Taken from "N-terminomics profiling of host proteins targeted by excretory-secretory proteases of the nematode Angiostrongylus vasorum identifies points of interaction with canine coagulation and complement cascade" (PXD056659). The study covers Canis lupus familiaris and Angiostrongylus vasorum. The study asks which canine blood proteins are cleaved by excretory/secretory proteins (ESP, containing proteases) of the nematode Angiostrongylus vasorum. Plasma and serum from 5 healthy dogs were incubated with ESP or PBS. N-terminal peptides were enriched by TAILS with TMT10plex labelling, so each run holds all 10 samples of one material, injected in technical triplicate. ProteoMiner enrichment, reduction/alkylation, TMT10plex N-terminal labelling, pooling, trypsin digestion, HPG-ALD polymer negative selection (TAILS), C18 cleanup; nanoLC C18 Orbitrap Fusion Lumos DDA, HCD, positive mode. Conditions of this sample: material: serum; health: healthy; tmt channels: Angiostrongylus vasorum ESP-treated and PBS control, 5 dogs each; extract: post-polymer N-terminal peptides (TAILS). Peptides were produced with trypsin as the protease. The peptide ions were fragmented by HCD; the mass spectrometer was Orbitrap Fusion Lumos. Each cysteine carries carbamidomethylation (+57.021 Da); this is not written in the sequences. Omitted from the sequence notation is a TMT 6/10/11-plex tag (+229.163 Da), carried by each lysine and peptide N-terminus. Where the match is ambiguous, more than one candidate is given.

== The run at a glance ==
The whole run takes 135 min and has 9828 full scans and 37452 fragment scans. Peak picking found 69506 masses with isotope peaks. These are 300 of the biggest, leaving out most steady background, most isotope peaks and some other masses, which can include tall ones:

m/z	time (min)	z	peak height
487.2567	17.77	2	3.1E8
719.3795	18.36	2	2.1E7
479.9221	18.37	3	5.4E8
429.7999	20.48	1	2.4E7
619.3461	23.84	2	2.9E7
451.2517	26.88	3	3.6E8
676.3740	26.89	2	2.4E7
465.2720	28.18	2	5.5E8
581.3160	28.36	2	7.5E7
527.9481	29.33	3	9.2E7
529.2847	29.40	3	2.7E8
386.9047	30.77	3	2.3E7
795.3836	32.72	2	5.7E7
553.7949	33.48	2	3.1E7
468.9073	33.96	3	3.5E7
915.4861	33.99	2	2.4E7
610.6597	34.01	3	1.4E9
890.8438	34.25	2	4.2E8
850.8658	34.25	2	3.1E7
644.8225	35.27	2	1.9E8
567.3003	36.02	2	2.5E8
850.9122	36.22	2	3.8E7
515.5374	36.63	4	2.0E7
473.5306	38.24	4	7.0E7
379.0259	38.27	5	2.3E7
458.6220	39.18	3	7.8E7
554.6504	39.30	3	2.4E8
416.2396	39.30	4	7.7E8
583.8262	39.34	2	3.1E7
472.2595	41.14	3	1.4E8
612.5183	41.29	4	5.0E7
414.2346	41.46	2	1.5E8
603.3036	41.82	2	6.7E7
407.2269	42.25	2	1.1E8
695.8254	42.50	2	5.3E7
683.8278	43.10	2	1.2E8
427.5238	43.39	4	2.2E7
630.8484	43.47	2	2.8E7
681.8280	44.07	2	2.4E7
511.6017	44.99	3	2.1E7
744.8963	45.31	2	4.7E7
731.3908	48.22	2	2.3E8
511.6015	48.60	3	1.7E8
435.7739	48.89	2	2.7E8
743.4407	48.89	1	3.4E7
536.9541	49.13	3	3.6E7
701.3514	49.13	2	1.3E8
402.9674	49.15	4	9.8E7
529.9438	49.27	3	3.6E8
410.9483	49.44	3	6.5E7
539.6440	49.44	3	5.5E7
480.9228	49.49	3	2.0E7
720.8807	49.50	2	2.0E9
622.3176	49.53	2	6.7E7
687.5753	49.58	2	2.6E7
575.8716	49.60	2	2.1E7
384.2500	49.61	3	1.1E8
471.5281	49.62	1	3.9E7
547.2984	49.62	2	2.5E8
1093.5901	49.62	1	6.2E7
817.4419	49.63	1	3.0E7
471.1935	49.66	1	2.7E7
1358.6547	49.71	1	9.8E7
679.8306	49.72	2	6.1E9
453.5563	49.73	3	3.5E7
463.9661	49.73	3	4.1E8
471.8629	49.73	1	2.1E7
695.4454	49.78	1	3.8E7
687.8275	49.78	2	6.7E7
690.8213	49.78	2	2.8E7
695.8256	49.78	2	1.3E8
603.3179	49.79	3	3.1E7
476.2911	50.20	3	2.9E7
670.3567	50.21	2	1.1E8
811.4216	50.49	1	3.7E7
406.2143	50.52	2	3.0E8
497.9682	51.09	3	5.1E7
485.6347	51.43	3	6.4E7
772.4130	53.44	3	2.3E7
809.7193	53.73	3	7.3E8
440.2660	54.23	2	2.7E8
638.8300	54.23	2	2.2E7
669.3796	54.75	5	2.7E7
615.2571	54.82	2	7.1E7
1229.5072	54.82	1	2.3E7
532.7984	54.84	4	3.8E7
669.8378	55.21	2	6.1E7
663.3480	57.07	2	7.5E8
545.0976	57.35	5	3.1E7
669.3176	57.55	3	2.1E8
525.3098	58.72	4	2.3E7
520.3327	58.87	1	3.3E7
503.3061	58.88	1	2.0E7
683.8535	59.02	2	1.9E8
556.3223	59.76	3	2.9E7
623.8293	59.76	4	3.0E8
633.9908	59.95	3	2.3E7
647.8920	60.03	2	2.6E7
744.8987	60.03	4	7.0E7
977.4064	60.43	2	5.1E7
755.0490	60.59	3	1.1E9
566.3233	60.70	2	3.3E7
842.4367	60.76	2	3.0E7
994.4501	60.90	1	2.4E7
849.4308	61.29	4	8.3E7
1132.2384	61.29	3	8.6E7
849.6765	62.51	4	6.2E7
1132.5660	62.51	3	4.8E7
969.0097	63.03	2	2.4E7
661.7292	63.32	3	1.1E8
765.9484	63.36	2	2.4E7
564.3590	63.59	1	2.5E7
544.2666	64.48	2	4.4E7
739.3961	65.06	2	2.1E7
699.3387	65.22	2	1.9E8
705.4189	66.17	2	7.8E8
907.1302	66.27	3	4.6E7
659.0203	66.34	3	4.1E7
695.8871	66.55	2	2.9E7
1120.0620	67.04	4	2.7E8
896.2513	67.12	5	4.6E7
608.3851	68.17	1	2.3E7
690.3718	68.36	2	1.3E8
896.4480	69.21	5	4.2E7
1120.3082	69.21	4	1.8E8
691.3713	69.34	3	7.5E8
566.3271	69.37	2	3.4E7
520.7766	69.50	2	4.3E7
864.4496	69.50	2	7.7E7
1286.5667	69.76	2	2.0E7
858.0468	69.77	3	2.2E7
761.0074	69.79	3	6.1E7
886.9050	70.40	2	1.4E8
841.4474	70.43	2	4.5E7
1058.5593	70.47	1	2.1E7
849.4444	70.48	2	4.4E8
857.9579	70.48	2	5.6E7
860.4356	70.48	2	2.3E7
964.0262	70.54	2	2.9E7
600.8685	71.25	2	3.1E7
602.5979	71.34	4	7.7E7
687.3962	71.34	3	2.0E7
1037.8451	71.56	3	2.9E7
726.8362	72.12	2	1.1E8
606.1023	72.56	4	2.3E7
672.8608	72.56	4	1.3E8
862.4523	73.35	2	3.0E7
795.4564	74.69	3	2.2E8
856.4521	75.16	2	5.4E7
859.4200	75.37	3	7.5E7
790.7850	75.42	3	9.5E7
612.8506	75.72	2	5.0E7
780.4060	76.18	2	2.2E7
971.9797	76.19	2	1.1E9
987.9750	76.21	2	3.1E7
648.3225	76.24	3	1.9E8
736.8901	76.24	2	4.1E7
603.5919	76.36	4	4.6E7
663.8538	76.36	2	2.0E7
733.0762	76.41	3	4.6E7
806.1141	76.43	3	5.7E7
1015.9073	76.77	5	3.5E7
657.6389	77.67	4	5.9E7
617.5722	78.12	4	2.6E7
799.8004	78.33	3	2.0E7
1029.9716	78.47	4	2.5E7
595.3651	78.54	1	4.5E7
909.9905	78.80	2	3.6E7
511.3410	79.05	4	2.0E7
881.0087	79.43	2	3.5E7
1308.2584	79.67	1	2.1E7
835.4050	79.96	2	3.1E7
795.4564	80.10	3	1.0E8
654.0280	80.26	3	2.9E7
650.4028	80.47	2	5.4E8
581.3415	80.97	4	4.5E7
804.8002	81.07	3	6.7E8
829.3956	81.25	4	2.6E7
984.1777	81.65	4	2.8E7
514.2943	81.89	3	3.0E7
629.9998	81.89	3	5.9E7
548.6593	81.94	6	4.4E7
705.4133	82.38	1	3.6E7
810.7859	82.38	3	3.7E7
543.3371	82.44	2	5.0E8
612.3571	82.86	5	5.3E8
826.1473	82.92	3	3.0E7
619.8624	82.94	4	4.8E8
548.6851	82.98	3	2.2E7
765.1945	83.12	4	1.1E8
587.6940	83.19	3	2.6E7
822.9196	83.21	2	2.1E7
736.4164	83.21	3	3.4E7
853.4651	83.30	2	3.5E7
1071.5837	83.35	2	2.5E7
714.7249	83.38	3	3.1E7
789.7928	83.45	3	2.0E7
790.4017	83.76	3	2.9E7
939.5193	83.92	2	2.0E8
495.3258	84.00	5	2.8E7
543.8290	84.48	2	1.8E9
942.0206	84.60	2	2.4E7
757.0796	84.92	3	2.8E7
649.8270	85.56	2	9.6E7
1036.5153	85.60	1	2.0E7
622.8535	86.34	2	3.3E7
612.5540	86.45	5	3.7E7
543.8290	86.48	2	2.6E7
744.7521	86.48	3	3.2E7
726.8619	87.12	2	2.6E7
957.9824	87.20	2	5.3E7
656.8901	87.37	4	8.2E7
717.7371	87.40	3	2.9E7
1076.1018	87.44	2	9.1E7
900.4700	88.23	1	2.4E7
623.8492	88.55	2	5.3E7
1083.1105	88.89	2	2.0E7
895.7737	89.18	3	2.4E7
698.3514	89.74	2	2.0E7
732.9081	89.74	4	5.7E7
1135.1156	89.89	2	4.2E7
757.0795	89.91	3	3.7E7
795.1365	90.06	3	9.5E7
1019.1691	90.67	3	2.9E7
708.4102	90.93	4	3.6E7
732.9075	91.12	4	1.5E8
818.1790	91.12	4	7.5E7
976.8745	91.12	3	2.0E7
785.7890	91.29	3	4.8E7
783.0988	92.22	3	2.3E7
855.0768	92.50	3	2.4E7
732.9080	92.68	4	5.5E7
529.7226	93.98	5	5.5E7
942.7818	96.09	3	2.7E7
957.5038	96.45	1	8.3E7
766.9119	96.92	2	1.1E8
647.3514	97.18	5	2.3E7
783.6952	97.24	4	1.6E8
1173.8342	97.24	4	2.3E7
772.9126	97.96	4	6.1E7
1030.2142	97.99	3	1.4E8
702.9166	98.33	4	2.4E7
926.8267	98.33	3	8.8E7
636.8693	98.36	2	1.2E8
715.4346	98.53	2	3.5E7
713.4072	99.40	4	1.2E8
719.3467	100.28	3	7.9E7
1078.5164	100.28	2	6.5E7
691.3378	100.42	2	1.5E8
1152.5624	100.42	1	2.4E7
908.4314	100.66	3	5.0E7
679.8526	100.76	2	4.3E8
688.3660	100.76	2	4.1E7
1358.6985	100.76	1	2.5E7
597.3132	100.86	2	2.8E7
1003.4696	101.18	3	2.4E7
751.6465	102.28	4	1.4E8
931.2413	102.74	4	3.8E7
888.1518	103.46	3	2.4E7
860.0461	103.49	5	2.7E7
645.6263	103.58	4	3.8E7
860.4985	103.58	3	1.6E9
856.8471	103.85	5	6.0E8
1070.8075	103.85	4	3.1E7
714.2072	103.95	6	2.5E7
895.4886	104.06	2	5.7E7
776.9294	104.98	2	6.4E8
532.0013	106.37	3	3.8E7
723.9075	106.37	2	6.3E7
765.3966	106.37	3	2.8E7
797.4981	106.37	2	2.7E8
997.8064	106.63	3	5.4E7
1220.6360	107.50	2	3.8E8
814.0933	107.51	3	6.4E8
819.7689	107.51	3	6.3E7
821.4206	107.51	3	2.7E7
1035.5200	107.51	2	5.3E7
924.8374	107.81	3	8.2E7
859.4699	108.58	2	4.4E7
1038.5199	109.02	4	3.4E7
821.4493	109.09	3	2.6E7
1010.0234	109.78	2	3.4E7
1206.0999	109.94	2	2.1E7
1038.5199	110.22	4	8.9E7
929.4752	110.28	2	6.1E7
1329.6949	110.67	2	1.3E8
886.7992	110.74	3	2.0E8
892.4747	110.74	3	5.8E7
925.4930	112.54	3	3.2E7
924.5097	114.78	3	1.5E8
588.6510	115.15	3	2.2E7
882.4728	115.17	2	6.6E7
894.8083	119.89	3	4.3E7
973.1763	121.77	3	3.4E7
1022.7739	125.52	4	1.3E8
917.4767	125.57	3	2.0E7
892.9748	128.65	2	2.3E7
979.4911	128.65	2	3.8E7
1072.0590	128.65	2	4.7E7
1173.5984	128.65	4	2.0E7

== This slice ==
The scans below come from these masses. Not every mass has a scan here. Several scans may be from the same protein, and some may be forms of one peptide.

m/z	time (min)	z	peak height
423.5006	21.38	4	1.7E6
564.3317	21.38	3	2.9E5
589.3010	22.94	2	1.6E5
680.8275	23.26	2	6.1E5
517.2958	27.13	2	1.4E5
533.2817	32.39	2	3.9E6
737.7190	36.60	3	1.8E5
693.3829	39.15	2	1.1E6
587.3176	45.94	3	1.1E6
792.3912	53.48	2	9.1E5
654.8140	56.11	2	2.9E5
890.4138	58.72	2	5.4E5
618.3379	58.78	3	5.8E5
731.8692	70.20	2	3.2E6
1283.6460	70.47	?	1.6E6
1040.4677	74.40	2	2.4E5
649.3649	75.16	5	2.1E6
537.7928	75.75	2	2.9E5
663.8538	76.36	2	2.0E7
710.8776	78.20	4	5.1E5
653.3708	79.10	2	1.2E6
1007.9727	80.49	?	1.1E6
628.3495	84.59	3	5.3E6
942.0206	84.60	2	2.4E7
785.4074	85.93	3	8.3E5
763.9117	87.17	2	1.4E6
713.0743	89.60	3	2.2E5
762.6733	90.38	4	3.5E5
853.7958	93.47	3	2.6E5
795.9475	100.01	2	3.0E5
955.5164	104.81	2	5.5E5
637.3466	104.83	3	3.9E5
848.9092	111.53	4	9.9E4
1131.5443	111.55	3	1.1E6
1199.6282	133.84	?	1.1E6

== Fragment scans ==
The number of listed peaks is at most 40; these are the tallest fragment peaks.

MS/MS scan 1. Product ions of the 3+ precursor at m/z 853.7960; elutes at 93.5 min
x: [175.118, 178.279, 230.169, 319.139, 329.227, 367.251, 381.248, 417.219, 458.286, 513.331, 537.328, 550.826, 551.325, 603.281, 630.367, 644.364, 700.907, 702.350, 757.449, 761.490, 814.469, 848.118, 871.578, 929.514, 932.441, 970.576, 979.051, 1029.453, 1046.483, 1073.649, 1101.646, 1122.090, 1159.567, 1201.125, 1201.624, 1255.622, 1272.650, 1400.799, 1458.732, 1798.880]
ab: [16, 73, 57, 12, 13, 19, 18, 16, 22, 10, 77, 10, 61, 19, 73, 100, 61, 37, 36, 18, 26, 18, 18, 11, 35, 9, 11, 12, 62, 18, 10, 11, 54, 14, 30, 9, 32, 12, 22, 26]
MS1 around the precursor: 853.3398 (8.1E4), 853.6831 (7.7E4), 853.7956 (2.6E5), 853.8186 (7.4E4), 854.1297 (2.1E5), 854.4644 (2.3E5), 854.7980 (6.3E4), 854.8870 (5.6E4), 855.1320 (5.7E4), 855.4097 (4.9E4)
Annotated peaks:
y1 175.118
cleaved tag 230.169
b3^2 381.248
y3 417.219
b5^2 458.286
b6^2 551.325
y5 603.281
b7^2 644.364
b8^2 700.907
y6 702.350
b9^2 757.449
b3 761.490
b10^2 814.469
p-17^3 848.118
b12^2 929.514
y8 932.441
b13^2 979.051
y9-17 1029.453
y9 1046.483
a6 1073.649
b6 1101.646
y17^2 1122.090
y10 1159.567
y11-17 1255.622
y11 1272.650
b8 1400.799
y12 1458.732
y15 1798.880
Candidates:
#1 SSKPGWWLLNTEVGENQR (very high, 99%)
Source protein: Coagulation factor V (F5, A0A8C0PAQ0, Canis lupus)

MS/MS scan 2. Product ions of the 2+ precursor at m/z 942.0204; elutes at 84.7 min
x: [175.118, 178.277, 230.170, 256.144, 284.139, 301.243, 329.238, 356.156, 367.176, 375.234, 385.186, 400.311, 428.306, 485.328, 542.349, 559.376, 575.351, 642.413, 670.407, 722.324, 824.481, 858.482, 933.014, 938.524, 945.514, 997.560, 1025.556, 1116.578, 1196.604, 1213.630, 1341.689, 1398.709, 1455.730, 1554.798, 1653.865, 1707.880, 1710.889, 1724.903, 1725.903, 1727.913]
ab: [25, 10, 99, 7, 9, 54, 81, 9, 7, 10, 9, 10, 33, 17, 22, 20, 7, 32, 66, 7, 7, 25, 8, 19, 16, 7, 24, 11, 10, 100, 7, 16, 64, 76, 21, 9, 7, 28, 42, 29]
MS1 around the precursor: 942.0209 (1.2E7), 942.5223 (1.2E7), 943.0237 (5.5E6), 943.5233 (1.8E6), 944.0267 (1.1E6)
Annotated peaks:
y1 175.118
cleaved tag 230.170
internal PW-28 256.144
internal PW 284.139
a1 301.243
b1 329.238
internal PGNS 356.156
internal PWT-18 367.176
y3 375.234
internal PWT 385.186
a2 400.311
b2 428.306
b3 485.328
b4 542.349
y5 575.351
a5 642.413
b5 670.407
b7 824.481
y7 858.482
p-18^2 933.014
b8 938.524
y8 945.514
a9 997.560
b9 1025.556
y10 1116.578
y11-17 1196.604
y11 1213.630
y12 1341.689
y13 1398.709
y14 1455.730
y15 1554.798
Candidates:
#1 VVGGQPGNSPWTVSLR (very high, 99%)
Source protein: Hepatocyte growth factor-like protein (MST1, A0A8C0T252, Canis lupus)

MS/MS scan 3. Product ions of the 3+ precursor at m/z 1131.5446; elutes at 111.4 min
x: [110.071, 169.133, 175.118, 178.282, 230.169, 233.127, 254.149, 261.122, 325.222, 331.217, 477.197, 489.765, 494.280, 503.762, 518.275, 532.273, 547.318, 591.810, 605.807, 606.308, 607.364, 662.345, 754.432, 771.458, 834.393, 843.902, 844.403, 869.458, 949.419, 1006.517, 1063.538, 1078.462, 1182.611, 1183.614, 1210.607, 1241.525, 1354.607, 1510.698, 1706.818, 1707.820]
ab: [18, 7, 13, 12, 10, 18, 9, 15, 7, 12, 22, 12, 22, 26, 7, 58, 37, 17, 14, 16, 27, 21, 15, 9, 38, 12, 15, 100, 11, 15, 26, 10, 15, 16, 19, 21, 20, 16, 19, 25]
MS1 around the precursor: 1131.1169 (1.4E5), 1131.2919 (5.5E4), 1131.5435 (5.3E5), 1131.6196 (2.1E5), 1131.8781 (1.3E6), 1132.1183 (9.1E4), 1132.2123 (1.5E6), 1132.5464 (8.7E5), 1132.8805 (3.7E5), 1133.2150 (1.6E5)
Annotated peaks:
imm H 110.071
y1 175.118
cleaved tag 230.169
internal PY-28 233.127
internal PVG 254.149
internal PY 261.122
b1 331.217
internal PYTD 477.197
b2 494.280
b6^2 503.762
b7^2 532.273
y5 547.318
b8^2 605.807
b8^2 isotope 606.308
b3 607.364
y6 662.345
b4 754.432
y8 834.393
b12^2 843.902
b12^2 isotope 844.403
b5 869.458
y9 949.419
b6 1006.517
b7 1063.538
y10 1078.462
a8 1182.611
a8 isotope 1183.614
b8 1210.607
y11 1241.525
y12 1354.607
y14 1510.698
y16 1706.818
y16 isotope 1707.820
Candidates:
#1 TYIFDHGFPYTDPVGVLYEDGDDTVATR (very high, 99%)
Source protein: Phosphatidylcholine-sterol acyltransferase (SLC12A4, A0A8C0SJ23, Canis lupus)

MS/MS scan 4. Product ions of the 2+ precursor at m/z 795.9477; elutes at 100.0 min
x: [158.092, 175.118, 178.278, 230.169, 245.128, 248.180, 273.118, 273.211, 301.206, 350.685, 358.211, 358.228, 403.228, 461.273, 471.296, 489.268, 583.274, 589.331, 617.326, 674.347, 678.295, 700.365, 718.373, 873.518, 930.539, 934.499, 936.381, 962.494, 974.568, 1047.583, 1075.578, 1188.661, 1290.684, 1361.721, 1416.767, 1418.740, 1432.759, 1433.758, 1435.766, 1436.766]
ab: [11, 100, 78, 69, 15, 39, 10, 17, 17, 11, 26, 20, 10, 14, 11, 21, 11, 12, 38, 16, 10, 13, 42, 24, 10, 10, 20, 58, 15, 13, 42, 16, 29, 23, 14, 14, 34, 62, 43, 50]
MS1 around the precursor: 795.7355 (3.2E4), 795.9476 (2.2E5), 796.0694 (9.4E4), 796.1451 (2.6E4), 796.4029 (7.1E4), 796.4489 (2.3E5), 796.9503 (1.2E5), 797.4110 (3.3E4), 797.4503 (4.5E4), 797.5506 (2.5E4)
Annotated peaks:
y1-17 158.092
y1 175.118
cleaved tag 230.169
internal PF 245.128
y2-17 273.118
a1 273.211
b1 301.206
internal PFL 358.211
b2 358.228
y3 403.228
a3 461.273
internal PFLI 471.296
b3 489.268
a4 589.331
b4 617.326
b5-18 700.365
b5 718.373
y7 873.518
a7 934.499
b7 962.494
y8 974.568
a8 1047.583
b8 1075.578
b9 1188.661
y11 1290.684
b11 1416.767
Candidates:
#1 AGMQTPFLIIDR (very high, 99%)
Source protein: Coagulation factor V (F5, A0A8C0PAQ0, Canis lupus)

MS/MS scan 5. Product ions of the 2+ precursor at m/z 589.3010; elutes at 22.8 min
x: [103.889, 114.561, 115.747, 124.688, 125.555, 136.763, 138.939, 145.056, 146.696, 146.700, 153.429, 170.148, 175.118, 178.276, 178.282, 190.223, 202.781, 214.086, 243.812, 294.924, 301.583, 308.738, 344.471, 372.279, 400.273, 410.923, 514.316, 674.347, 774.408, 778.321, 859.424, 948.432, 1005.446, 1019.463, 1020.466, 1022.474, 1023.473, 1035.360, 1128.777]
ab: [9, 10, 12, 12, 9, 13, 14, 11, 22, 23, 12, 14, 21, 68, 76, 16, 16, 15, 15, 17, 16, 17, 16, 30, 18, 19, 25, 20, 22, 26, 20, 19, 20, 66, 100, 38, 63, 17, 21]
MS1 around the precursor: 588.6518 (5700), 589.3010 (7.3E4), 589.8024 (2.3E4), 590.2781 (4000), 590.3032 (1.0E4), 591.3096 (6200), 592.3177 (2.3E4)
Annotated peaks:
y1 175.118
a2 372.279
b2 400.273
b3 514.316
b4 674.347
y7 778.321
b6 859.424
Candidates:
#1 GINCQGGSR (very high, 98%)
Source protein: Inhibin subunit beta C (INHBC, A0A8I3N9C1, Canis lupus)

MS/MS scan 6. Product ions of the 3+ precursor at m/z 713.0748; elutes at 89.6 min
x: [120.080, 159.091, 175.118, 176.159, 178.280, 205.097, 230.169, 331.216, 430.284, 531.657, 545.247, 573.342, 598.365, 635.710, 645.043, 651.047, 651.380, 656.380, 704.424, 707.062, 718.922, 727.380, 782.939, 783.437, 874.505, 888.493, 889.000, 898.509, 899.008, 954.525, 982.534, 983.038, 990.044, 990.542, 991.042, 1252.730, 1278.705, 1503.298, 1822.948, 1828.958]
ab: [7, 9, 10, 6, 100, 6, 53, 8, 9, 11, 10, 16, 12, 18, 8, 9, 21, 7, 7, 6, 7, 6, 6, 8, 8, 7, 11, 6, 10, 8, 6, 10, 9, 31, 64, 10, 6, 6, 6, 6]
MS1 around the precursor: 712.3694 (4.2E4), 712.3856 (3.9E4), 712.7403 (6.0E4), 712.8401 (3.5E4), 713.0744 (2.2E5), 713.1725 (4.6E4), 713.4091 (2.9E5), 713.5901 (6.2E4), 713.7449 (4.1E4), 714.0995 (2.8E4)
Annotated peaks:
imm W 159.091
y1 205.097
cleaved tag 230.169
b1 331.216
y4 545.247
b3 573.342
p-18^3 707.062
y9^2 782.939
y9^2 isotope 783.437
Candidates:
#1 TLEMKSSKPGWW (moderate, 65%)
#2 something unlisted (very low, 35%)
Source protein: Coagulation factor V (F5, A0A8C0PAQ0, Canis lupus), if the peptide is right

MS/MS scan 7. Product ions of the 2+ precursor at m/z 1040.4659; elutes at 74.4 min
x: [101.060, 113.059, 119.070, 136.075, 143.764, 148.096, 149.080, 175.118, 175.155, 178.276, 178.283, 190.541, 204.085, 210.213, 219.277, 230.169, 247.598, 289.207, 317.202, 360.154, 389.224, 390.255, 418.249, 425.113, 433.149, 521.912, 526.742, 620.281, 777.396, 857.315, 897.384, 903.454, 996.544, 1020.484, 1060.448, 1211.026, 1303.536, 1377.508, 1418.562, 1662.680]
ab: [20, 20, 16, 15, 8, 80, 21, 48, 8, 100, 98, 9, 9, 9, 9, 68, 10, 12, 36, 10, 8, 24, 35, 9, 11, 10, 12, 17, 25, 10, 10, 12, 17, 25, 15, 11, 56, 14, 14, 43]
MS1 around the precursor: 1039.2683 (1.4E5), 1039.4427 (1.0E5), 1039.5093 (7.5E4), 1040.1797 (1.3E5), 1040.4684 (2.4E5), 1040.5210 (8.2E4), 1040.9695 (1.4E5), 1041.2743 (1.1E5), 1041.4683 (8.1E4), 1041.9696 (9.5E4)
Annotated peaks:
imm Y 136.075
y1 175.118
cleaved tag 230.169
a1 289.207
b1 317.202
internal PFD 360.154
a2 390.255
b2 418.249
y3-17 433.149
y5 620.281
b5 777.396
y7 897.384
b7 1020.484
y8 1060.448
y10 1303.536
y11 1418.562
y13 1662.680
Candidates:
#1 STPFDNEYYNGLCDR (very high, 99%)
Source protein: Complement component C9 (C9, A0A8C0SMY1, Canis lupus)

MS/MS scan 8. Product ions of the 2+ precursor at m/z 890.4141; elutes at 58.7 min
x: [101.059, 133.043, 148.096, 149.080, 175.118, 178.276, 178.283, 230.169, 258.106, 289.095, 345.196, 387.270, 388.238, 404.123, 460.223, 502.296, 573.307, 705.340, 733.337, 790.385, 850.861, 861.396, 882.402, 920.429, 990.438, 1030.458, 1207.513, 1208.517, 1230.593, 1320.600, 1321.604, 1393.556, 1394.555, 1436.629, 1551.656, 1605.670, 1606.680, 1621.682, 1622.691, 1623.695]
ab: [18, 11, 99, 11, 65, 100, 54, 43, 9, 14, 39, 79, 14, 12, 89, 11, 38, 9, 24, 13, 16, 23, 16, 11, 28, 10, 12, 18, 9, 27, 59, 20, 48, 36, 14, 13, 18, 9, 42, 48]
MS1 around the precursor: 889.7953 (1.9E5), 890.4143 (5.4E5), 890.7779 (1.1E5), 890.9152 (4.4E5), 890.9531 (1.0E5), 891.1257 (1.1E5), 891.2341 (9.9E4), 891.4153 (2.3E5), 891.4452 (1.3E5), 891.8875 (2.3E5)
Annotated peaks:
imm C(cam) 133.043
y1 175.118
cleaved tag 230.169
b1 345.196
y3 387.270
internal CQD 404.123
b2 460.223
y4 502.296
b3 573.307
a4 705.340
b4 733.337
y6 790.385
b5 861.396
b6 990.438
y8-17 1030.458
y9 1207.513
y10 1320.600
b9 1393.556
Candidates:
#1 DDLCQECQDIVR (very high, 99%)
Source protein: Pulmonary surfactant-associated protein B (SFTPB, P17129, Canis lupus)

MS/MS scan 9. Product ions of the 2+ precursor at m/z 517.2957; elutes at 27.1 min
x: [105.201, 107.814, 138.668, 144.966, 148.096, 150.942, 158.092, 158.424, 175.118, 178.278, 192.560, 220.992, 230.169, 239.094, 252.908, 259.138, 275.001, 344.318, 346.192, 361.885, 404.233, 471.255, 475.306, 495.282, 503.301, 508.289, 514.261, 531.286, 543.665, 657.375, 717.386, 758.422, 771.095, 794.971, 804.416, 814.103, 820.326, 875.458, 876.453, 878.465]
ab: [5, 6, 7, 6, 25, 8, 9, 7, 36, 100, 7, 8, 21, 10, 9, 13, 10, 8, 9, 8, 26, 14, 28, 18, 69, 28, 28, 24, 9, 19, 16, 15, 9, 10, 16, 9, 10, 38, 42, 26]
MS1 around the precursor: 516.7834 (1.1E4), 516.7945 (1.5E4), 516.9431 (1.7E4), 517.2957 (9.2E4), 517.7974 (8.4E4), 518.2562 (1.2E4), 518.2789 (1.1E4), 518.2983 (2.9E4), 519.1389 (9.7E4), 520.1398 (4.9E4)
Annotated peaks:
y1-17 158.092
y1 175.118
cleaved tag 230.169
y2-17 259.138
b2 404.233
a3 475.306
b3 503.301
p-18^2 508.289
y5-17 514.261
y5 531.286
b5 657.375
y7 717.386
b6 758.422
Candidates:
#1 SSVPGTTR (very high, 99%)
Source protein: Complement component C9 (C9, A0A8C0SMY1, Canis lupus)

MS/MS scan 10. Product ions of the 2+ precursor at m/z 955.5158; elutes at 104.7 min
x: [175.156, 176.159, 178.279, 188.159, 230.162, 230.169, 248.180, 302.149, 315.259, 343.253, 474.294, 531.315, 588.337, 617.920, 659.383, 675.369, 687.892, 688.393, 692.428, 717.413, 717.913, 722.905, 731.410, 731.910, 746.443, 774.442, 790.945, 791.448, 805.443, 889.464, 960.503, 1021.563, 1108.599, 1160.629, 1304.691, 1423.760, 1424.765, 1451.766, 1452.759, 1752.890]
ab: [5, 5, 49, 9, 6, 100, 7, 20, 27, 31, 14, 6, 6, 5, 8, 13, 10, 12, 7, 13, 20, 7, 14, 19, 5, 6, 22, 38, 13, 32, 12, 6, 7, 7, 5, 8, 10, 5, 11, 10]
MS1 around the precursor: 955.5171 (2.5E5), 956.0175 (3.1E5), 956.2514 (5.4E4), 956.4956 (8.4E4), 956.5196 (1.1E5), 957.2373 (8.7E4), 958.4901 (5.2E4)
Annotated peaks:
cleaved tag 230.169
y2 302.149
a1 315.259
b1 343.253
b2 474.294
b3 531.315
b4 588.337
b9^2 659.383
b5 675.369
b10^2 687.892
b10^2 isotope 688.393
b11^2 731.410
b11^2 isotope 731.910
a6 746.443
b6 774.442
b7 889.464
b8 960.503
y7 1021.563
y10-18 1304.691
Candidates:
#1 IMGGSVDAKGSFPW (very high, 99%)
Source protein: Haptoglobin (HP, P19006, Canis lupus)

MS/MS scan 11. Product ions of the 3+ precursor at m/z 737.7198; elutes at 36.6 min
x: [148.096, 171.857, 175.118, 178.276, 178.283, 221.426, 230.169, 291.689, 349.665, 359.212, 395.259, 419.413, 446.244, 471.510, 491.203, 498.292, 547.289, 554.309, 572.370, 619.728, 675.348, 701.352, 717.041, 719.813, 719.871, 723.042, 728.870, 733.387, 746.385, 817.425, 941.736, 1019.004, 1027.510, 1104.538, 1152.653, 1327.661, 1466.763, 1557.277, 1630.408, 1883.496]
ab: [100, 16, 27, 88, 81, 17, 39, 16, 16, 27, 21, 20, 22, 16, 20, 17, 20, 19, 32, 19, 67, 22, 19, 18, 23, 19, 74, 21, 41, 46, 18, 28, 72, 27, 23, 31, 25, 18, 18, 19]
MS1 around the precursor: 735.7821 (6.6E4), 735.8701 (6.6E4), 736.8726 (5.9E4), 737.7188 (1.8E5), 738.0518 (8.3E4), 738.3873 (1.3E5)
Annotated peaks:
y1 175.118
cleaved tag 230.169
b1 359.212
y5^2 395.259
b2 446.244
b3 547.289
y8^2 554.309
y3-17 572.370
b4 675.348
y12^2 733.387
b5 746.385
b6 817.425
b9 1104.538
Candidates:
#1 ESTQAATGECSATVGKR (very high, 98%)
Source protein: Thiol proteinase inhibitor (A0A8C0SVC3, Canis lupus)

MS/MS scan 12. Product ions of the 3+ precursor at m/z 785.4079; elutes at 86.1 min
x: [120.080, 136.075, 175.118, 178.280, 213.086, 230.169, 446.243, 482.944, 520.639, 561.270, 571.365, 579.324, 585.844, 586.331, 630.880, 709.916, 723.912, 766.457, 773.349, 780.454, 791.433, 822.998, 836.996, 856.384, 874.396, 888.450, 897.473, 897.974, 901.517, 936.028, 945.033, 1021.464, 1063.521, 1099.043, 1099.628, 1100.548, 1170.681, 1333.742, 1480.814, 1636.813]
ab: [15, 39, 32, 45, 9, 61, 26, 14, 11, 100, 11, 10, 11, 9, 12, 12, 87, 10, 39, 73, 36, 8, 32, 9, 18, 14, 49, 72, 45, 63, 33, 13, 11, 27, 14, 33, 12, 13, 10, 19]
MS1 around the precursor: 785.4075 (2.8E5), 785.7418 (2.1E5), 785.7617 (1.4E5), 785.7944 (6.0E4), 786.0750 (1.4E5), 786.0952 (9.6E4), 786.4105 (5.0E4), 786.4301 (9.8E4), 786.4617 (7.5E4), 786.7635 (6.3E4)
Annotated peaks:
imm F 120.080
imm Y 136.075
y1 175.118
cleaved tag 230.169
b2 446.243
b3 561.270
y4 579.324
y7^2 585.844
b5 773.349
y10^2 791.433
b6-18 856.384
b6 874.396
b11^2 888.450
y12^2 897.473
y12^2 isotope 897.974
b7 1021.464
y7 1170.681
y8 1333.742
y9 1480.814
Candidates:
#1 TDDPDTFYSFKYQIR (very high, 99%)
Source protein: Thiol proteinase inhibitor (A0A8C0SVC3, Canis lupus)

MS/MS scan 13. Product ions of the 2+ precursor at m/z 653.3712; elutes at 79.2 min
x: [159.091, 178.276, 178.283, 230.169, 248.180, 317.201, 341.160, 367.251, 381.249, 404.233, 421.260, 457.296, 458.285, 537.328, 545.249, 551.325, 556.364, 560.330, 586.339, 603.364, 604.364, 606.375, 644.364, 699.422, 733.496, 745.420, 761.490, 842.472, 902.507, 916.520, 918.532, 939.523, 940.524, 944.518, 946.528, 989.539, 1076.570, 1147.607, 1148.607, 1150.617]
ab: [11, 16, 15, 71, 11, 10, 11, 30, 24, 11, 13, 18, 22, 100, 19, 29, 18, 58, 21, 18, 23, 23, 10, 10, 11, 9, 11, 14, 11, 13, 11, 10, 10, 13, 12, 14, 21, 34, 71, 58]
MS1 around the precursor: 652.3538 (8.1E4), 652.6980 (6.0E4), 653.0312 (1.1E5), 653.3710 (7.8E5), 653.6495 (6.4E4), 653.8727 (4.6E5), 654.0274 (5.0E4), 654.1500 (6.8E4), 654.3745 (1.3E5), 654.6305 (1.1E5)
Against scan 1, the neutral mass is about 1253.64 Da lighter. Shared peaks include scan 1's b3, b5^2 and b6^2. Shifted by that mass: that scan's y15 to 545.249 (y4 here).
Annotated peaks:
imm W 159.091
cleaved tag 230.169
b1 317.201
b2 404.233
b4-17^2 421.260
b5^2 458.285
y4 545.249
b6^2 551.325
p-18^2 644.364
a3 733.496
b3 761.490
y5 902.507
y6 989.539
Candidates:
#1 SSKPGWW (very high, 98%)
Source protein: Coagulation factor V (F5, A0A8C0PAQ0, Canis lupus)

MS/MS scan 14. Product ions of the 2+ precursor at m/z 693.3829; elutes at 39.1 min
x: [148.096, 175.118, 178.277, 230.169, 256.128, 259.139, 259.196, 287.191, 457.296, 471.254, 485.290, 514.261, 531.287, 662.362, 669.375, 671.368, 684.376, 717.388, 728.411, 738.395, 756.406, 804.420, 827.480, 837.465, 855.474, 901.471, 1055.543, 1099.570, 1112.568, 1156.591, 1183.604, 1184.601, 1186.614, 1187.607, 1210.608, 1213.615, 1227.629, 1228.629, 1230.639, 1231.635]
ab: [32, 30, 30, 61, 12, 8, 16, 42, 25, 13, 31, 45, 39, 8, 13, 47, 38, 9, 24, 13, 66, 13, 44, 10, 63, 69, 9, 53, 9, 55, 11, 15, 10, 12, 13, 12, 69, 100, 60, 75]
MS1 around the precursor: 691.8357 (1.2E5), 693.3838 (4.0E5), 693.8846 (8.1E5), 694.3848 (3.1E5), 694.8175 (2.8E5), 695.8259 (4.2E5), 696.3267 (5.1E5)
Against scan 9, this peptide measures about 352.17 Da heavier. The peaks in common include scan 9's y1, y5 and y7. Moved by the same mass: scan 9's b2 to 756.406 (b6 here), b3 to 855.474 (b7 here).
Annotated peaks:
y1 175.118
cleaved tag 230.169
internal PGT 256.128
y2-17 259.139
a1 259.196
b1 287.191
a3 457.296
b3 485.290
y5-17 514.261
y5 531.287
b5 669.375
p-18^2 684.376
y7 717.388
a6 728.411
b6-18 738.395
b6 756.406
y8 804.420
a7 827.480
b7-18 837.465
b7 855.474
y9 901.471
y11 1099.570
Candidates:
#1 GPTPSSVPGTTR (very high, 99%)
Source protein: Complement component C9 (C9, A0A8C0SMY1, Canis lupus)

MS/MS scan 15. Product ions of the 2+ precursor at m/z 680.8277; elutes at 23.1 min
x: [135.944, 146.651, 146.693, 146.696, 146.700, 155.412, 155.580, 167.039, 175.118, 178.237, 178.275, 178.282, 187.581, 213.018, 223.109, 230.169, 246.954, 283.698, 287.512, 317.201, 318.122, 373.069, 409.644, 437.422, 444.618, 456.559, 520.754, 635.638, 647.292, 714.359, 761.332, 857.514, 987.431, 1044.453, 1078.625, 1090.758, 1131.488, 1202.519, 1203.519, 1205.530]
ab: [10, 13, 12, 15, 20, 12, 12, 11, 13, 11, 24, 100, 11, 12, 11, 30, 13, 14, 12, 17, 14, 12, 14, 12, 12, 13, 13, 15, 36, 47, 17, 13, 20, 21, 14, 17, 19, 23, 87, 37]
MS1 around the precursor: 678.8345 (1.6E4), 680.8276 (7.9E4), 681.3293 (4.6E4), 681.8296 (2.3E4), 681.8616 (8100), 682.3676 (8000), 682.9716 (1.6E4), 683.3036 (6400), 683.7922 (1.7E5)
Annotated peaks:
y1 175.118
cleaved tag 230.169
b1 317.201
y2-17 318.122
y6 647.292
b5 714.359
y7 761.332
y9 987.431
y10 1044.453
Candidates:
#1 SGPENPGSACR (very high, 99%)
Source protein: Coagulation factor V (F5, A0A8C0PAQ0, Canis lupus)

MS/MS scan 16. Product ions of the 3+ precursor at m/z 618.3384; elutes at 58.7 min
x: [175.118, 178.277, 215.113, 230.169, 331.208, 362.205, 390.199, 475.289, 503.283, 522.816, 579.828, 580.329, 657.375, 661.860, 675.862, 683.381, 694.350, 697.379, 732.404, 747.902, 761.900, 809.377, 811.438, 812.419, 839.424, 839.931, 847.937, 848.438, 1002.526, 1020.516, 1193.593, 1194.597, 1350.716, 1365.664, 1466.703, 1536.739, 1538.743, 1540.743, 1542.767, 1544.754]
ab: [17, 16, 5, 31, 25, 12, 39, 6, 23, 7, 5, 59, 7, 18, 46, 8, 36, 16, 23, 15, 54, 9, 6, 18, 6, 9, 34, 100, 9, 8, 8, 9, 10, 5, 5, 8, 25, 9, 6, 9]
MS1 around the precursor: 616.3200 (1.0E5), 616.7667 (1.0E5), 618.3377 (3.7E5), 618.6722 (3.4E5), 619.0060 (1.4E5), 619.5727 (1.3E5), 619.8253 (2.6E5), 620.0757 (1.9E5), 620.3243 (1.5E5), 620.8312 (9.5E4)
Annotated peaks:
y1 175.118
y2-17 215.113
cleaved tag 230.169
y3 331.208
a1 362.205
b1 390.199
a2 475.289
b2 503.283
b5^2 522.816
b6^2 580.329
internal PSKD 657.375
b7^2 661.860
y10^2 675.862
y6 694.350
b8^2 697.379
y11^2 732.404
b9^2 761.900
y7 809.377
b10^2 811.438
y10 1350.716
Candidates:
#1 CLPSKDYAEVGR (very high, 99%)
Source protein: Haptoglobin (HP, P19006, Canis lupus)

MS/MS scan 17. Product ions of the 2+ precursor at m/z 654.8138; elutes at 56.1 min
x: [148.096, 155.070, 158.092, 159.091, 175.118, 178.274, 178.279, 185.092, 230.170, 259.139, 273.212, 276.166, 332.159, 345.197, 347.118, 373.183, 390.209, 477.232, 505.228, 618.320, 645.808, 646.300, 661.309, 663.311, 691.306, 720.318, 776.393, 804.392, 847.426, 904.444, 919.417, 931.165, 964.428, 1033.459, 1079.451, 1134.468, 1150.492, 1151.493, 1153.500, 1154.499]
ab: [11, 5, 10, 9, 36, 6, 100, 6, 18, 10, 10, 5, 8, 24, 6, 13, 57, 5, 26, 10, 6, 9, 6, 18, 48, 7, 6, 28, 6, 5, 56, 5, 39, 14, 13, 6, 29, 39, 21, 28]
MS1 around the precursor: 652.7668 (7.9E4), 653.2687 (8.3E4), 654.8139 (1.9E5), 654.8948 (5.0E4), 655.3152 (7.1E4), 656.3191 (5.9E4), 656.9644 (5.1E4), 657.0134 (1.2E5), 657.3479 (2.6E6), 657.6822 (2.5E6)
Annotated peaks:
y1-17 158.092
imm W 159.091
y1 175.118
cleaved tag 230.170
y2-17 259.139
y2 276.166
b1 345.197
internal CW 347.118
y3-17 373.183
y3 390.209
a2 477.232
b2 505.228
y5 618.320
p-18^2 645.808
p-17^2 646.300
a3 663.311
b3 691.306
a4 776.393
b4 804.392
b5 919.417
y7 964.428
b6 1033.459
Candidates:
#1 DCWIDNTR (very high, 99%)
Source protein: Phosphatidylcholine-sterol acyltransferase (SLC12A4, A0A8C0SJ23, Canis lupus)

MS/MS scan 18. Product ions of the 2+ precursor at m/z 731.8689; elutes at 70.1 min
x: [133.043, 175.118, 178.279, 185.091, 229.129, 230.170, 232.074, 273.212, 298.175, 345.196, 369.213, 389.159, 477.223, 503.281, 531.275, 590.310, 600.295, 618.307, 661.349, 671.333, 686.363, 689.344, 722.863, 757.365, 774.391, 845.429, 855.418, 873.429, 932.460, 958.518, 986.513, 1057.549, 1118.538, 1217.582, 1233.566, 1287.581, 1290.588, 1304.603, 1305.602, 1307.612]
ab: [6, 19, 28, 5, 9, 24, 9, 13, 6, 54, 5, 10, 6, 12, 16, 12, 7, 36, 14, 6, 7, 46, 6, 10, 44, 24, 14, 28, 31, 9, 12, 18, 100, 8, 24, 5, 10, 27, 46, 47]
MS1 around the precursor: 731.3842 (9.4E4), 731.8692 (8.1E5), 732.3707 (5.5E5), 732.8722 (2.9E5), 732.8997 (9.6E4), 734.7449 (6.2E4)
Annotated peaks:
imm C(cam) 133.043
y1 175.118
internal PS 185.091
y2-17 229.129
cleaved tag 230.170
internal AC 232.074
internal PSL 298.175
b1 345.196
internal APSL 369.213
y3-17 389.159
y4 477.223
a2 503.281
b2 531.275
y5 590.310
b3-18 600.295
b3 618.307
a4 661.349
b4-18 671.333
b4 689.344
p-18^2 722.863
y7-17 757.365
y7 774.391
y8 845.429
b6-18 855.418
b6 873.429
y9 932.460
a7 958.518
b7 986.513
b8 1057.549
y10 1118.538
b9 1217.582
Candidates:
#1 DWSAPSLACAR (very high, 99%)
Source protein: Pulmonary surfactant-associated protein B (SFTPB, P17129, Canis lupus)

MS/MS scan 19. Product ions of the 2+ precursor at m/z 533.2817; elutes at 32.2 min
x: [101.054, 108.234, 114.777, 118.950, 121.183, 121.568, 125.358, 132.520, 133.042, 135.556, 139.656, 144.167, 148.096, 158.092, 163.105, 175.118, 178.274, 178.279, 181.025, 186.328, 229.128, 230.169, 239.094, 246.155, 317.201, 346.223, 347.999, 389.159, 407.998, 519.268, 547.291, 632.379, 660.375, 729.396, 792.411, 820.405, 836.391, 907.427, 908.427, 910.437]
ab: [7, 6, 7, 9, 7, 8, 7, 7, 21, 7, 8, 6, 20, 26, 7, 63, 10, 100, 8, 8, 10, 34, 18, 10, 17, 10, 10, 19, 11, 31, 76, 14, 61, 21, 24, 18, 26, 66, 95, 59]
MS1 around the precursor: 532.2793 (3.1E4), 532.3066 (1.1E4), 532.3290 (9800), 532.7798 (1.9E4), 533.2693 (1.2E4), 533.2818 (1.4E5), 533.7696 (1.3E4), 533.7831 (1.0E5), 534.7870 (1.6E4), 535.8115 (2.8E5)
Annotated peaks:
imm C(cam) 133.042
y1-17 158.092
y1 175.118
y2-17 229.128
cleaved tag 230.169
y2 246.155
b1 317.201
y3-17 389.159
y4 519.268
b3 547.291
a4 632.379
b4 660.375
a5 792.411
b5 820.405
Candidates:
#1 STELCAR (very high, 98%)
Source protein: Phosphatidylcholine-sterol acyltransferase (SLC12A4, A0A8C0SJ23, Canis lupus)

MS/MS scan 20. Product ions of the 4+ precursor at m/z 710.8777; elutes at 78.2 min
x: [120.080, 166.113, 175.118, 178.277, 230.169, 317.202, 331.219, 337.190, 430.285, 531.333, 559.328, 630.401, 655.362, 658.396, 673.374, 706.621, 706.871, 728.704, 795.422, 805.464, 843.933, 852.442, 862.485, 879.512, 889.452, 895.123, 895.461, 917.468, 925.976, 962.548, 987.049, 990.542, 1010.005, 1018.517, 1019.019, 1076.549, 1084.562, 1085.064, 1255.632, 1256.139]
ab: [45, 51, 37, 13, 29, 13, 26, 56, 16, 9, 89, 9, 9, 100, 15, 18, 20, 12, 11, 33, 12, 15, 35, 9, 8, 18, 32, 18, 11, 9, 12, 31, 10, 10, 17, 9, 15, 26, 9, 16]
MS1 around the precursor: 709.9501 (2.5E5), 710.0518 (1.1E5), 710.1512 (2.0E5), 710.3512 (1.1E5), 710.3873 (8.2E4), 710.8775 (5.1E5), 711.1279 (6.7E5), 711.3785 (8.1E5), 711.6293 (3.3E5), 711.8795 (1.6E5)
Annotated peaks:
imm F 120.080
y2^2 166.113
y1 175.118
cleaved tag 230.169
b1 317.202
y2 331.219
y6^2 337.190
b2 430.285
a3 531.333
b3 559.328
a4 630.401
y6-18 655.362
b4 658.396
y6 673.374
p-17^4 706.621
p-17^4 isotope 706.871
y12^2 795.422
b5 805.464
y13-17^2 843.933
y13^2 852.442
b6 862.485
y14-17^2 917.468
y14^2 925.976
a7 962.548
b7 990.542
y16-17^2 1010.005
y16^2 1018.517
y16^2 isotope 1019.019
b15^2 1084.562
b15^2 isotope 1085.064
b19^2 1255.632
b19^2 isotope 1256.139
Candidates:
#1 SIEVFGQFNGQKCVDAVGDRR (very high, 99%)
Source protein: Complement component C9 (C9, A0A8C0SMY1, Canis lupus)

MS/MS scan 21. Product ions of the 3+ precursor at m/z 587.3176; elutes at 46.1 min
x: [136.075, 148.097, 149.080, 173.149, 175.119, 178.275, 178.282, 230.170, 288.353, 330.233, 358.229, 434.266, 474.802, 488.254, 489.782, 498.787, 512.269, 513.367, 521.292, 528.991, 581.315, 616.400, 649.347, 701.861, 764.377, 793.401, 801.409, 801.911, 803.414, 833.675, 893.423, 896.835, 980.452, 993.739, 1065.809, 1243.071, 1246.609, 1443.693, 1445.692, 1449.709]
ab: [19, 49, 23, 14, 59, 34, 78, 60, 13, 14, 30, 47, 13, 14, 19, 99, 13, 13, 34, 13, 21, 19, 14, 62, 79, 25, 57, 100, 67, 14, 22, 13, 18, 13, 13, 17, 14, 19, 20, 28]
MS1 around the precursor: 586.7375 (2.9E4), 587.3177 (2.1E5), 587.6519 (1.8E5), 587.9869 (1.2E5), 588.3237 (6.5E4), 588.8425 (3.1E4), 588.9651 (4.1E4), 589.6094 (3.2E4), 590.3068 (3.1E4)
Annotated peaks:
imm Y 136.075
y1 175.119
cleaved tag 230.170
a1 330.233
b1 358.229
y5^2 434.266
y6-18^2 489.782
y6^2 498.787
b2 521.292
p-18^3 581.315
y3-17 616.400
b3 649.347
y9^2 701.861
b4 764.377
b5 893.423
b6 980.452
Candidates:
#1 QYQDESFTKR (very high, 99%)
Source protein: Coagulation factor V (F5, A0A8C0PAQ0, Canis lupus)

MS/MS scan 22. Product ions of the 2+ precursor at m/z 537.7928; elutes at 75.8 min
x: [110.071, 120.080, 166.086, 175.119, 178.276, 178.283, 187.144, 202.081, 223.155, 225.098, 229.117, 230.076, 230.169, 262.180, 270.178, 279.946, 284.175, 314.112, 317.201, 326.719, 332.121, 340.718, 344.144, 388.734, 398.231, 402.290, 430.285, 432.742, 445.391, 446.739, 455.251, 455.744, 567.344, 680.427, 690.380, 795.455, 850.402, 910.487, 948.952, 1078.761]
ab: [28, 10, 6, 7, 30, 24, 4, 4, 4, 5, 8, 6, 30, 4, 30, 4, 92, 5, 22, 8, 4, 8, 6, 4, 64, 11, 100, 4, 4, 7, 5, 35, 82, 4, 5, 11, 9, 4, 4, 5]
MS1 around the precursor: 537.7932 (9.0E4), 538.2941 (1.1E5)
Annotated peaks:
imm H 110.071
imm F 120.080
y1 166.086
internal DN-28 202.081
internal LD 229.117
internal DN 230.076
cleaved tag 230.169
b1 317.201
b4^2 340.718
b5^2 398.231
a2 402.290
b2 430.285
b6-17^2 446.739
b6^2 455.251
b3 567.344
b4 680.427
b5 795.455
Candidates:
#1 SLHLDNF (very high, 98%)
Source protein: Coagulation factor V (F5, A0A8C0PAQ0, Canis lupus)

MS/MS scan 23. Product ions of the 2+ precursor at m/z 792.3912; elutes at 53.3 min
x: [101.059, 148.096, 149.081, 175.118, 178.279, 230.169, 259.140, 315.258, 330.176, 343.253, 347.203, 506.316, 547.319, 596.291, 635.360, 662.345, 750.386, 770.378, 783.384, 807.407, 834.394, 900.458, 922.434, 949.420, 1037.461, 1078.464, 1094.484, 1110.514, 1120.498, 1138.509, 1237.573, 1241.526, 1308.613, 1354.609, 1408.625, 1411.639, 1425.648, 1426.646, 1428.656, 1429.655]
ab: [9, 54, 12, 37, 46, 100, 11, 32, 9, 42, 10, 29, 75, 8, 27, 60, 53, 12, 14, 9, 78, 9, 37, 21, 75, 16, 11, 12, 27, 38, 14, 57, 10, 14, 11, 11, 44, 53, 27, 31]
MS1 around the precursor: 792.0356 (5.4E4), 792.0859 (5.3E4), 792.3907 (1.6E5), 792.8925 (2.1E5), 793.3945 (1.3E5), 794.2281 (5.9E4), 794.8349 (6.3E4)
Compared with scan 3, this peptide measures about 1808.84 Da lighter. The peaks in common include that scan's y1, y5, y6, y8, y9, y10 and y11.
Annotated peaks:
y1 175.118
cleaved tag 230.169
y2-17 259.140
a1 315.258
y3-17 330.176
b1 343.253
y3 347.203
b2 506.316
y5 547.319
b3 635.360
y6 662.345
b4 750.386
p-18^2 783.384
b5 807.407
y8 834.394
b6 922.434
y9 949.420
b7 1037.461
y10 1078.464
a8 1110.514
b8-18 1120.498
b8 1138.509
b9 1237.573
y11 1241.526
b10 1308.613
Candidates:
#1 LYEDGDDTVATR (very high, 99%)
Source protein: Phosphatidylcholine-sterol acyltransferase (SLC12A4, A0A8C0SJ23, Canis lupus)

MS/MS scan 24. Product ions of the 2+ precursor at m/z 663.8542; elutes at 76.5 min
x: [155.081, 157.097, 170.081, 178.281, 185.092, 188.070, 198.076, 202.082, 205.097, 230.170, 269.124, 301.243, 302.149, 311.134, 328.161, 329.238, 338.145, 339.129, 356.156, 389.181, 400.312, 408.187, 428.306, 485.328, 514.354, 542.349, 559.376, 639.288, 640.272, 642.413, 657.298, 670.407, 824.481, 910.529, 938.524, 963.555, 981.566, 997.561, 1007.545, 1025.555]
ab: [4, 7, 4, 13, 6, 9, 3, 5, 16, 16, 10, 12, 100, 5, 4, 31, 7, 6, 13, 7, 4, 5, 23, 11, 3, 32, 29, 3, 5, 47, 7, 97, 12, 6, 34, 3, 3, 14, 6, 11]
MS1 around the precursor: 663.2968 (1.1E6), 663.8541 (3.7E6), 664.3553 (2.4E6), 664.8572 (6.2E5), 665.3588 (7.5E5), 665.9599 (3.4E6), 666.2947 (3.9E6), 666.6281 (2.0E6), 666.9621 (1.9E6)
Compared with scan 2, the neutral mass is about 556.33 Da lighter. Shared peaks include scan 2's b1, b2, b3, b4, b5, b7, b8 and b9. Shifted by that mass: scan 2's y7 to 302.149 (y2 here), y8 to 389.181 (y3 here), y11 to 657.298 (y6 here).
Annotated peaks:
internal PG 155.081
internal VG 157.097
internal SP 185.092
internal NS 202.082
y1 205.097
cleaved tag 230.170
internal PGN 269.124
a1 301.243
y2 302.149
b1 329.238
internal PGNS 356.156
y3 389.181
a2 400.312
b2 428.306
b3 485.328
a4 514.354
b4 542.349
y6-18 639.288
y6-17 640.272
a5 642.413
y6 657.298
b5 670.407
b7 824.481
a8 910.529
b8 938.524
a9 997.561
b9-18 1007.545
b9 1025.555
Candidates:
#1 VVGGQPGNSPW (very high, 99%)
Source protein: Hepatocyte growth factor-like protein (MST1, A0A8C0T252, Canis lupus)

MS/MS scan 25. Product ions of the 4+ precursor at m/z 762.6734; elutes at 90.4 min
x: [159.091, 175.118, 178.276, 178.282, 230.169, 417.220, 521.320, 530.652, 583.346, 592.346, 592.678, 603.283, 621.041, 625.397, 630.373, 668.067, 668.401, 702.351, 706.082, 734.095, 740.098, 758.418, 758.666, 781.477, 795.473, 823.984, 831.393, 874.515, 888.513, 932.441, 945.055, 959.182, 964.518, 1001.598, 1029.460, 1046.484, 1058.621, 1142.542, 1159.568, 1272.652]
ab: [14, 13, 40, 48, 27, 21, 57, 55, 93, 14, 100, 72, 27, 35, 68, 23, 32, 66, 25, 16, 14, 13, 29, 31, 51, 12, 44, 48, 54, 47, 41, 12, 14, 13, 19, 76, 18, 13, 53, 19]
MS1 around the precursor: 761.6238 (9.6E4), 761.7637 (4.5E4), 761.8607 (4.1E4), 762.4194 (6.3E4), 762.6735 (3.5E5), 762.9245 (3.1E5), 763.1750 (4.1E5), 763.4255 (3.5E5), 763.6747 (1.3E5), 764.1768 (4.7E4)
Compared with scan 1, this peptide measures about 488.30 Da heavier. Shared peaks include that scan's y1, y3, y5, y6, y8, y9, y10 and y11. Shifted by that mass, divided by the ion's charge: that scan's b3^2 to 625.397 (b5^2 here), b6^2 to 795.473 (b8^2 here), b7^2 to 888.513 (b9^2 here), b8^2 to 945.055 (b10^2 here), b9^2 to 1001.598 (b11^2 here).
Annotated peaks:
imm W 159.091
y1 175.118
cleaved tag 230.169
y3 417.220
b8^3 530.652
b9^3 592.678
y5 603.283
b5^2 625.397
b10^3 630.373
b11^3 668.067
b11^3 isotope 668.401
y6 702.351
b12^3 706.082
p-17^4 758.418
p-17^4 isotope 758.666
b8^2 795.473
y7 831.393
b4-18 874.515
b9^2 888.513
y8 932.441
b10^2 945.055
b11^2 1001.598
y9-17 1029.460
y9 1046.484
b12^2 1058.621
y10-17 1142.542
y10 1159.568
y11 1272.652
Candidates:
#1 MKSSKPGWWLLNTEVGENQR (very high, 99%)
Source protein: Coagulation factor V (F5, A0A8C0PAQ0, Canis lupus)

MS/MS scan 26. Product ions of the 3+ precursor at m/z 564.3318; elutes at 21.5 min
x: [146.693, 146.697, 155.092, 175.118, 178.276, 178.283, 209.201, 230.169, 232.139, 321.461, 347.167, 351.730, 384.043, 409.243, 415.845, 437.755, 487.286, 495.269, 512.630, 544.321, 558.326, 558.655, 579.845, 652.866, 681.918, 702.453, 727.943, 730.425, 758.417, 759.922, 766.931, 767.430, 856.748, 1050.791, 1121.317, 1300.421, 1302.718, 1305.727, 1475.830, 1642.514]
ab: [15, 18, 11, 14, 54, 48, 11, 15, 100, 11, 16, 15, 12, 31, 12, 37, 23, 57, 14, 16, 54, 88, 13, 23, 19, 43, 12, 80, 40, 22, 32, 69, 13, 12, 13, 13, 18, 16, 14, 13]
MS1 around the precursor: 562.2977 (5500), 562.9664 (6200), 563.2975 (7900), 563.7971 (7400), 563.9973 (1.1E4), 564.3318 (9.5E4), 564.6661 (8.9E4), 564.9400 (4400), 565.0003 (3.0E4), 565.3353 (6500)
Annotated peaks:
y1 175.118
cleaved tag 230.169
y2 232.139
y3 347.167
b2^2 351.730
y7^2 495.269
p-18^3 558.326
p-17^3 558.655
b2 702.453
b7^2 730.425
Candidates:
#1 KDNGKNN[+0.9840]GR (high, 95%)
Source protein: Thiol proteinase inhibitor (A0A8C0SVC3, Canis lupus)

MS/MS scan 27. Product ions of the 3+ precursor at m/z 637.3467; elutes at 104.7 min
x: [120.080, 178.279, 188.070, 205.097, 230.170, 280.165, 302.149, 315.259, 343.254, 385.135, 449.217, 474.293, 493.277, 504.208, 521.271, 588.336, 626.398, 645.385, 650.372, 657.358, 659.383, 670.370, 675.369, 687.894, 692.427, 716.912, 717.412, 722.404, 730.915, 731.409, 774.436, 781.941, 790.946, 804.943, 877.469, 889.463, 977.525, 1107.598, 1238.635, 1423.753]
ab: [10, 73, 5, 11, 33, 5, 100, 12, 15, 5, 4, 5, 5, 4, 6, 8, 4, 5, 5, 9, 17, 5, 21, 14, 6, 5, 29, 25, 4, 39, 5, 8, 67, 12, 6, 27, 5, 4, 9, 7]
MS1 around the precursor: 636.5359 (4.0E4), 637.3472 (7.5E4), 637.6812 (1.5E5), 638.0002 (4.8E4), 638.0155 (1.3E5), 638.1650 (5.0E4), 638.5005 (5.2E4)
Same neutral mass as scan 10, in a different charge state and at about the same time. The peaks in common include that scan's b4, b5, b6, b7, b9^2, b10^2, b11^2 and y2.
Annotated peaks:
imm F 120.080
y1 205.097
cleaved tag 230.170
y2 302.149
a1 315.259
b1 343.254
y3 449.217
b2 474.293
b4 588.336
b9-18^2 650.372
b5-18 657.358
b9^2 659.383
b5 675.369
b10^2 687.894
b11-18^2 722.404
b11^2 731.409
b6 774.436
b12^2 804.943
b7 889.463
Candidates:
#1 IMGGSVDAKGSFPW (very high, 99%)
Source protein: Haptoglobin (HP, P19006, Canis lupus)

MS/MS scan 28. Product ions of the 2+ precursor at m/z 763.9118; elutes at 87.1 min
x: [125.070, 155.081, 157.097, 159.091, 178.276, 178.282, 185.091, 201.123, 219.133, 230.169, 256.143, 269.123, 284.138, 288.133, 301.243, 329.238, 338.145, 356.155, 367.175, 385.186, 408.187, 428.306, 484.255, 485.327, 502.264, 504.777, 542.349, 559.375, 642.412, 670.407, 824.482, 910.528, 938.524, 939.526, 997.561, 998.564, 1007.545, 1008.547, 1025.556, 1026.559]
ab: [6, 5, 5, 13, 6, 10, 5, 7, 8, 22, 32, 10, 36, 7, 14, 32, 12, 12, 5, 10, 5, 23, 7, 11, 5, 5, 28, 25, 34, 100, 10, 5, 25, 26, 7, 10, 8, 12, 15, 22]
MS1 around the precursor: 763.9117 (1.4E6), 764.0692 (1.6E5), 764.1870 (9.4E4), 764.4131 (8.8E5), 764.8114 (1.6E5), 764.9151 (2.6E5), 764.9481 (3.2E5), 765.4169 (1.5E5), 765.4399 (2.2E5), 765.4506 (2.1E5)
Against scan 24, this peptide measures about 200.12 Da heavier. The peaks in common include scan 24's b1, b2, b3, b4, b5, b7, b8 and b9. Shifted by that mass: scan 24's y2 to 502.264 (y4 here).
Annotated peaks:
internal PG 155.081
internal VG 157.097
imm W 159.091
internal SP 185.091
y2-18 201.123
y2 219.133
cleaved tag 230.169
internal PW-28 256.143
internal PGN 269.123
internal PW 284.138
internal WT 288.133
a1 301.243
b1 329.238
internal PGNS 356.155
internal PWT-18 367.175
internal PWT 385.186
b2 428.306
y4-18 484.255
b3 485.327
y4 502.264
b4 542.349
a5 642.412
b5 670.407
b7 824.482
a8 910.528
b8 938.524
b8 isotope 939.526
a9 997.561
b9-18 1007.545
b9 1025.556
Candidates:
#1 VVGGQPGNSPWTV (very high, 99%)
Source protein: Hepatocyte growth factor-like protein (MST1, A0A8C0T252, Canis lupus)

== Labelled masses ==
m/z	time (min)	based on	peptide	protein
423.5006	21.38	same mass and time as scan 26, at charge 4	KDNGKNN[+0.9840]GR	Thiol proteinase inhibitor (A0A8C0SVC3)
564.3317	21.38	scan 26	KDNGKNN[+0.9840]GR	Thiol proteinase inhibitor (A0A8C0SVC3)
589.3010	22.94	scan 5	GINCQGGSR	INHBC
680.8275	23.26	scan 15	SGPENPGSACR	Coagulation factor V (A0A8C0PAQ0)
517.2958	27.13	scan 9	SSVPGTTR	Complement component C9 (A0A8C0SMY1)
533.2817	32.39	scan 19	STELCAR	SLC12A4
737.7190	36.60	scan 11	ESTQAATGECSATVGKR	Thiol proteinase inhibitor (A0A8C0SVC3)
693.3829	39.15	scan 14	GPTPSSVPGTTR	Complement component C9 (A0A8C0SMY1)
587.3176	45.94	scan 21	QYQDESFTKR	Coagulation factor V (A0A8C0PAQ0)
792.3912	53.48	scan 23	LYEDGDDTVATR	SLC12A4
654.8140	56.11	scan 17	DCWIDNTR	SLC12A4
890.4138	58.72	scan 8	DDLCQECQDIVR	SFTPB
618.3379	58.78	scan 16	CLPSKDYAEVGR	HP
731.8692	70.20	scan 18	DWSAPSLACAR	SFTPB
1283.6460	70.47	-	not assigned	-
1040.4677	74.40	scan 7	STPFDNEYYNGLCDR	Complement component C9 (A0A8C0SMY1)
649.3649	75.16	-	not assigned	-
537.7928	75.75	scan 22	SLHLDNF	Coagulation factor V (A0A8C0PAQ0)
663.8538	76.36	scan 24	VVGGQPGNSPW	MST1
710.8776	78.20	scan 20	SIEVFGQFNGQKCVDAVGDRR	Complement component C9 (A0A8C0SMY1)
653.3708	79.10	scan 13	SSKPGWW	Coagulation factor V (A0A8C0PAQ0)
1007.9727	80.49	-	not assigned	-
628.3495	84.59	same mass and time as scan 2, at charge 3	VVGGQPGNSPWTVSLR	MST1
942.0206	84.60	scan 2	VVGGQPGNSPWTVSLR	MST1
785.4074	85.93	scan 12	TDDPDTFYSFKYQIR	Thiol proteinase inhibitor (A0A8C0SVC3)
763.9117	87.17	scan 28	VVGGQPGNSPWTV	MST1
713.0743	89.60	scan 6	TLEMKSSKPGWW (uncertain)	Coagulation factor V (A0A8C0PAQ0), if the peptide is right
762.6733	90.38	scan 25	MKSSKPGWWLLNTEVGENQR	Coagulation factor V (A0A8C0PAQ0)
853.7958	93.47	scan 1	SSKPGWWLLNTEVGENQR	Coagulation factor V (A0A8C0PAQ0)
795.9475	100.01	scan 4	AGMQTPFLIIDR	Coagulation factor V (A0A8C0PAQ0)
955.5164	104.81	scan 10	IMGGSVDAKGSFPW	HP
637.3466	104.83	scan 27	IMGGSVDAKGSFPW	HP
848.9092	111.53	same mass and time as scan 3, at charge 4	TYIFDHGFPYTDPVGVLYEDGDDTVATR	SLC12A4
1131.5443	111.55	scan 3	TYIFDHGFPYTDPVGVLYEDGDDTVATR	SLC12A4
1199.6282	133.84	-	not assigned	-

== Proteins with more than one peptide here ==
- Scans 1, 4, 13, 15, 21, 22 and 25: 7 peptides of Coagulation factor V (F5, A0A8C0PAQ0, Canis lupus). These scans cover residues 377-383, 398-407, 1848-1858 and 2007-2038 of its 2357 residues. Scan 6 may belong here too.
- Scans 2, 24 and 28: 3 peptides of Hepatocyte growth factor-like protein (MST1, A0A8C0T252, Canis lupus). These scans cover residues 498-513 of its 725 residues.
- Scans 3, 17, 19 and 23: 4 peptides of Phosphatidylcholine-sterol acyltransferase (SLC12A4, A0A8C0SJ23, Canis lupus). These scans cover residues 1155-1162 and 1406-1440 of its 1498 residues.
- Scans 7, 9, 14 and 20: 4 peptides of Complement component C9 (C9, A0A8C0SMY1, Canis lupus). These scans cover residues 22-33, 66-86 and 170-184 of its 568 residues.
- Scans 8 and 18: 2 peptides of Pulmonary surfactant-associated protein B (SFTPB, P17129, Canis lupus). These scans cover residues 17-27 and 59-70 of its 363 residues.
- Scans 10, 16 and 27: 2 peptides of Haptoglobin (HP, P19006, Canis lupus). These scans cover residues 85-98 and 189-200 of its 329 residues.
- Scans 11, 12 and 26: 3 peptides of Thiol proteinase inhibitor (A0A8C0SVC3, Canis lupus). These scans cover residues 65-79, 98-114 and 517-525 of its 650 residues.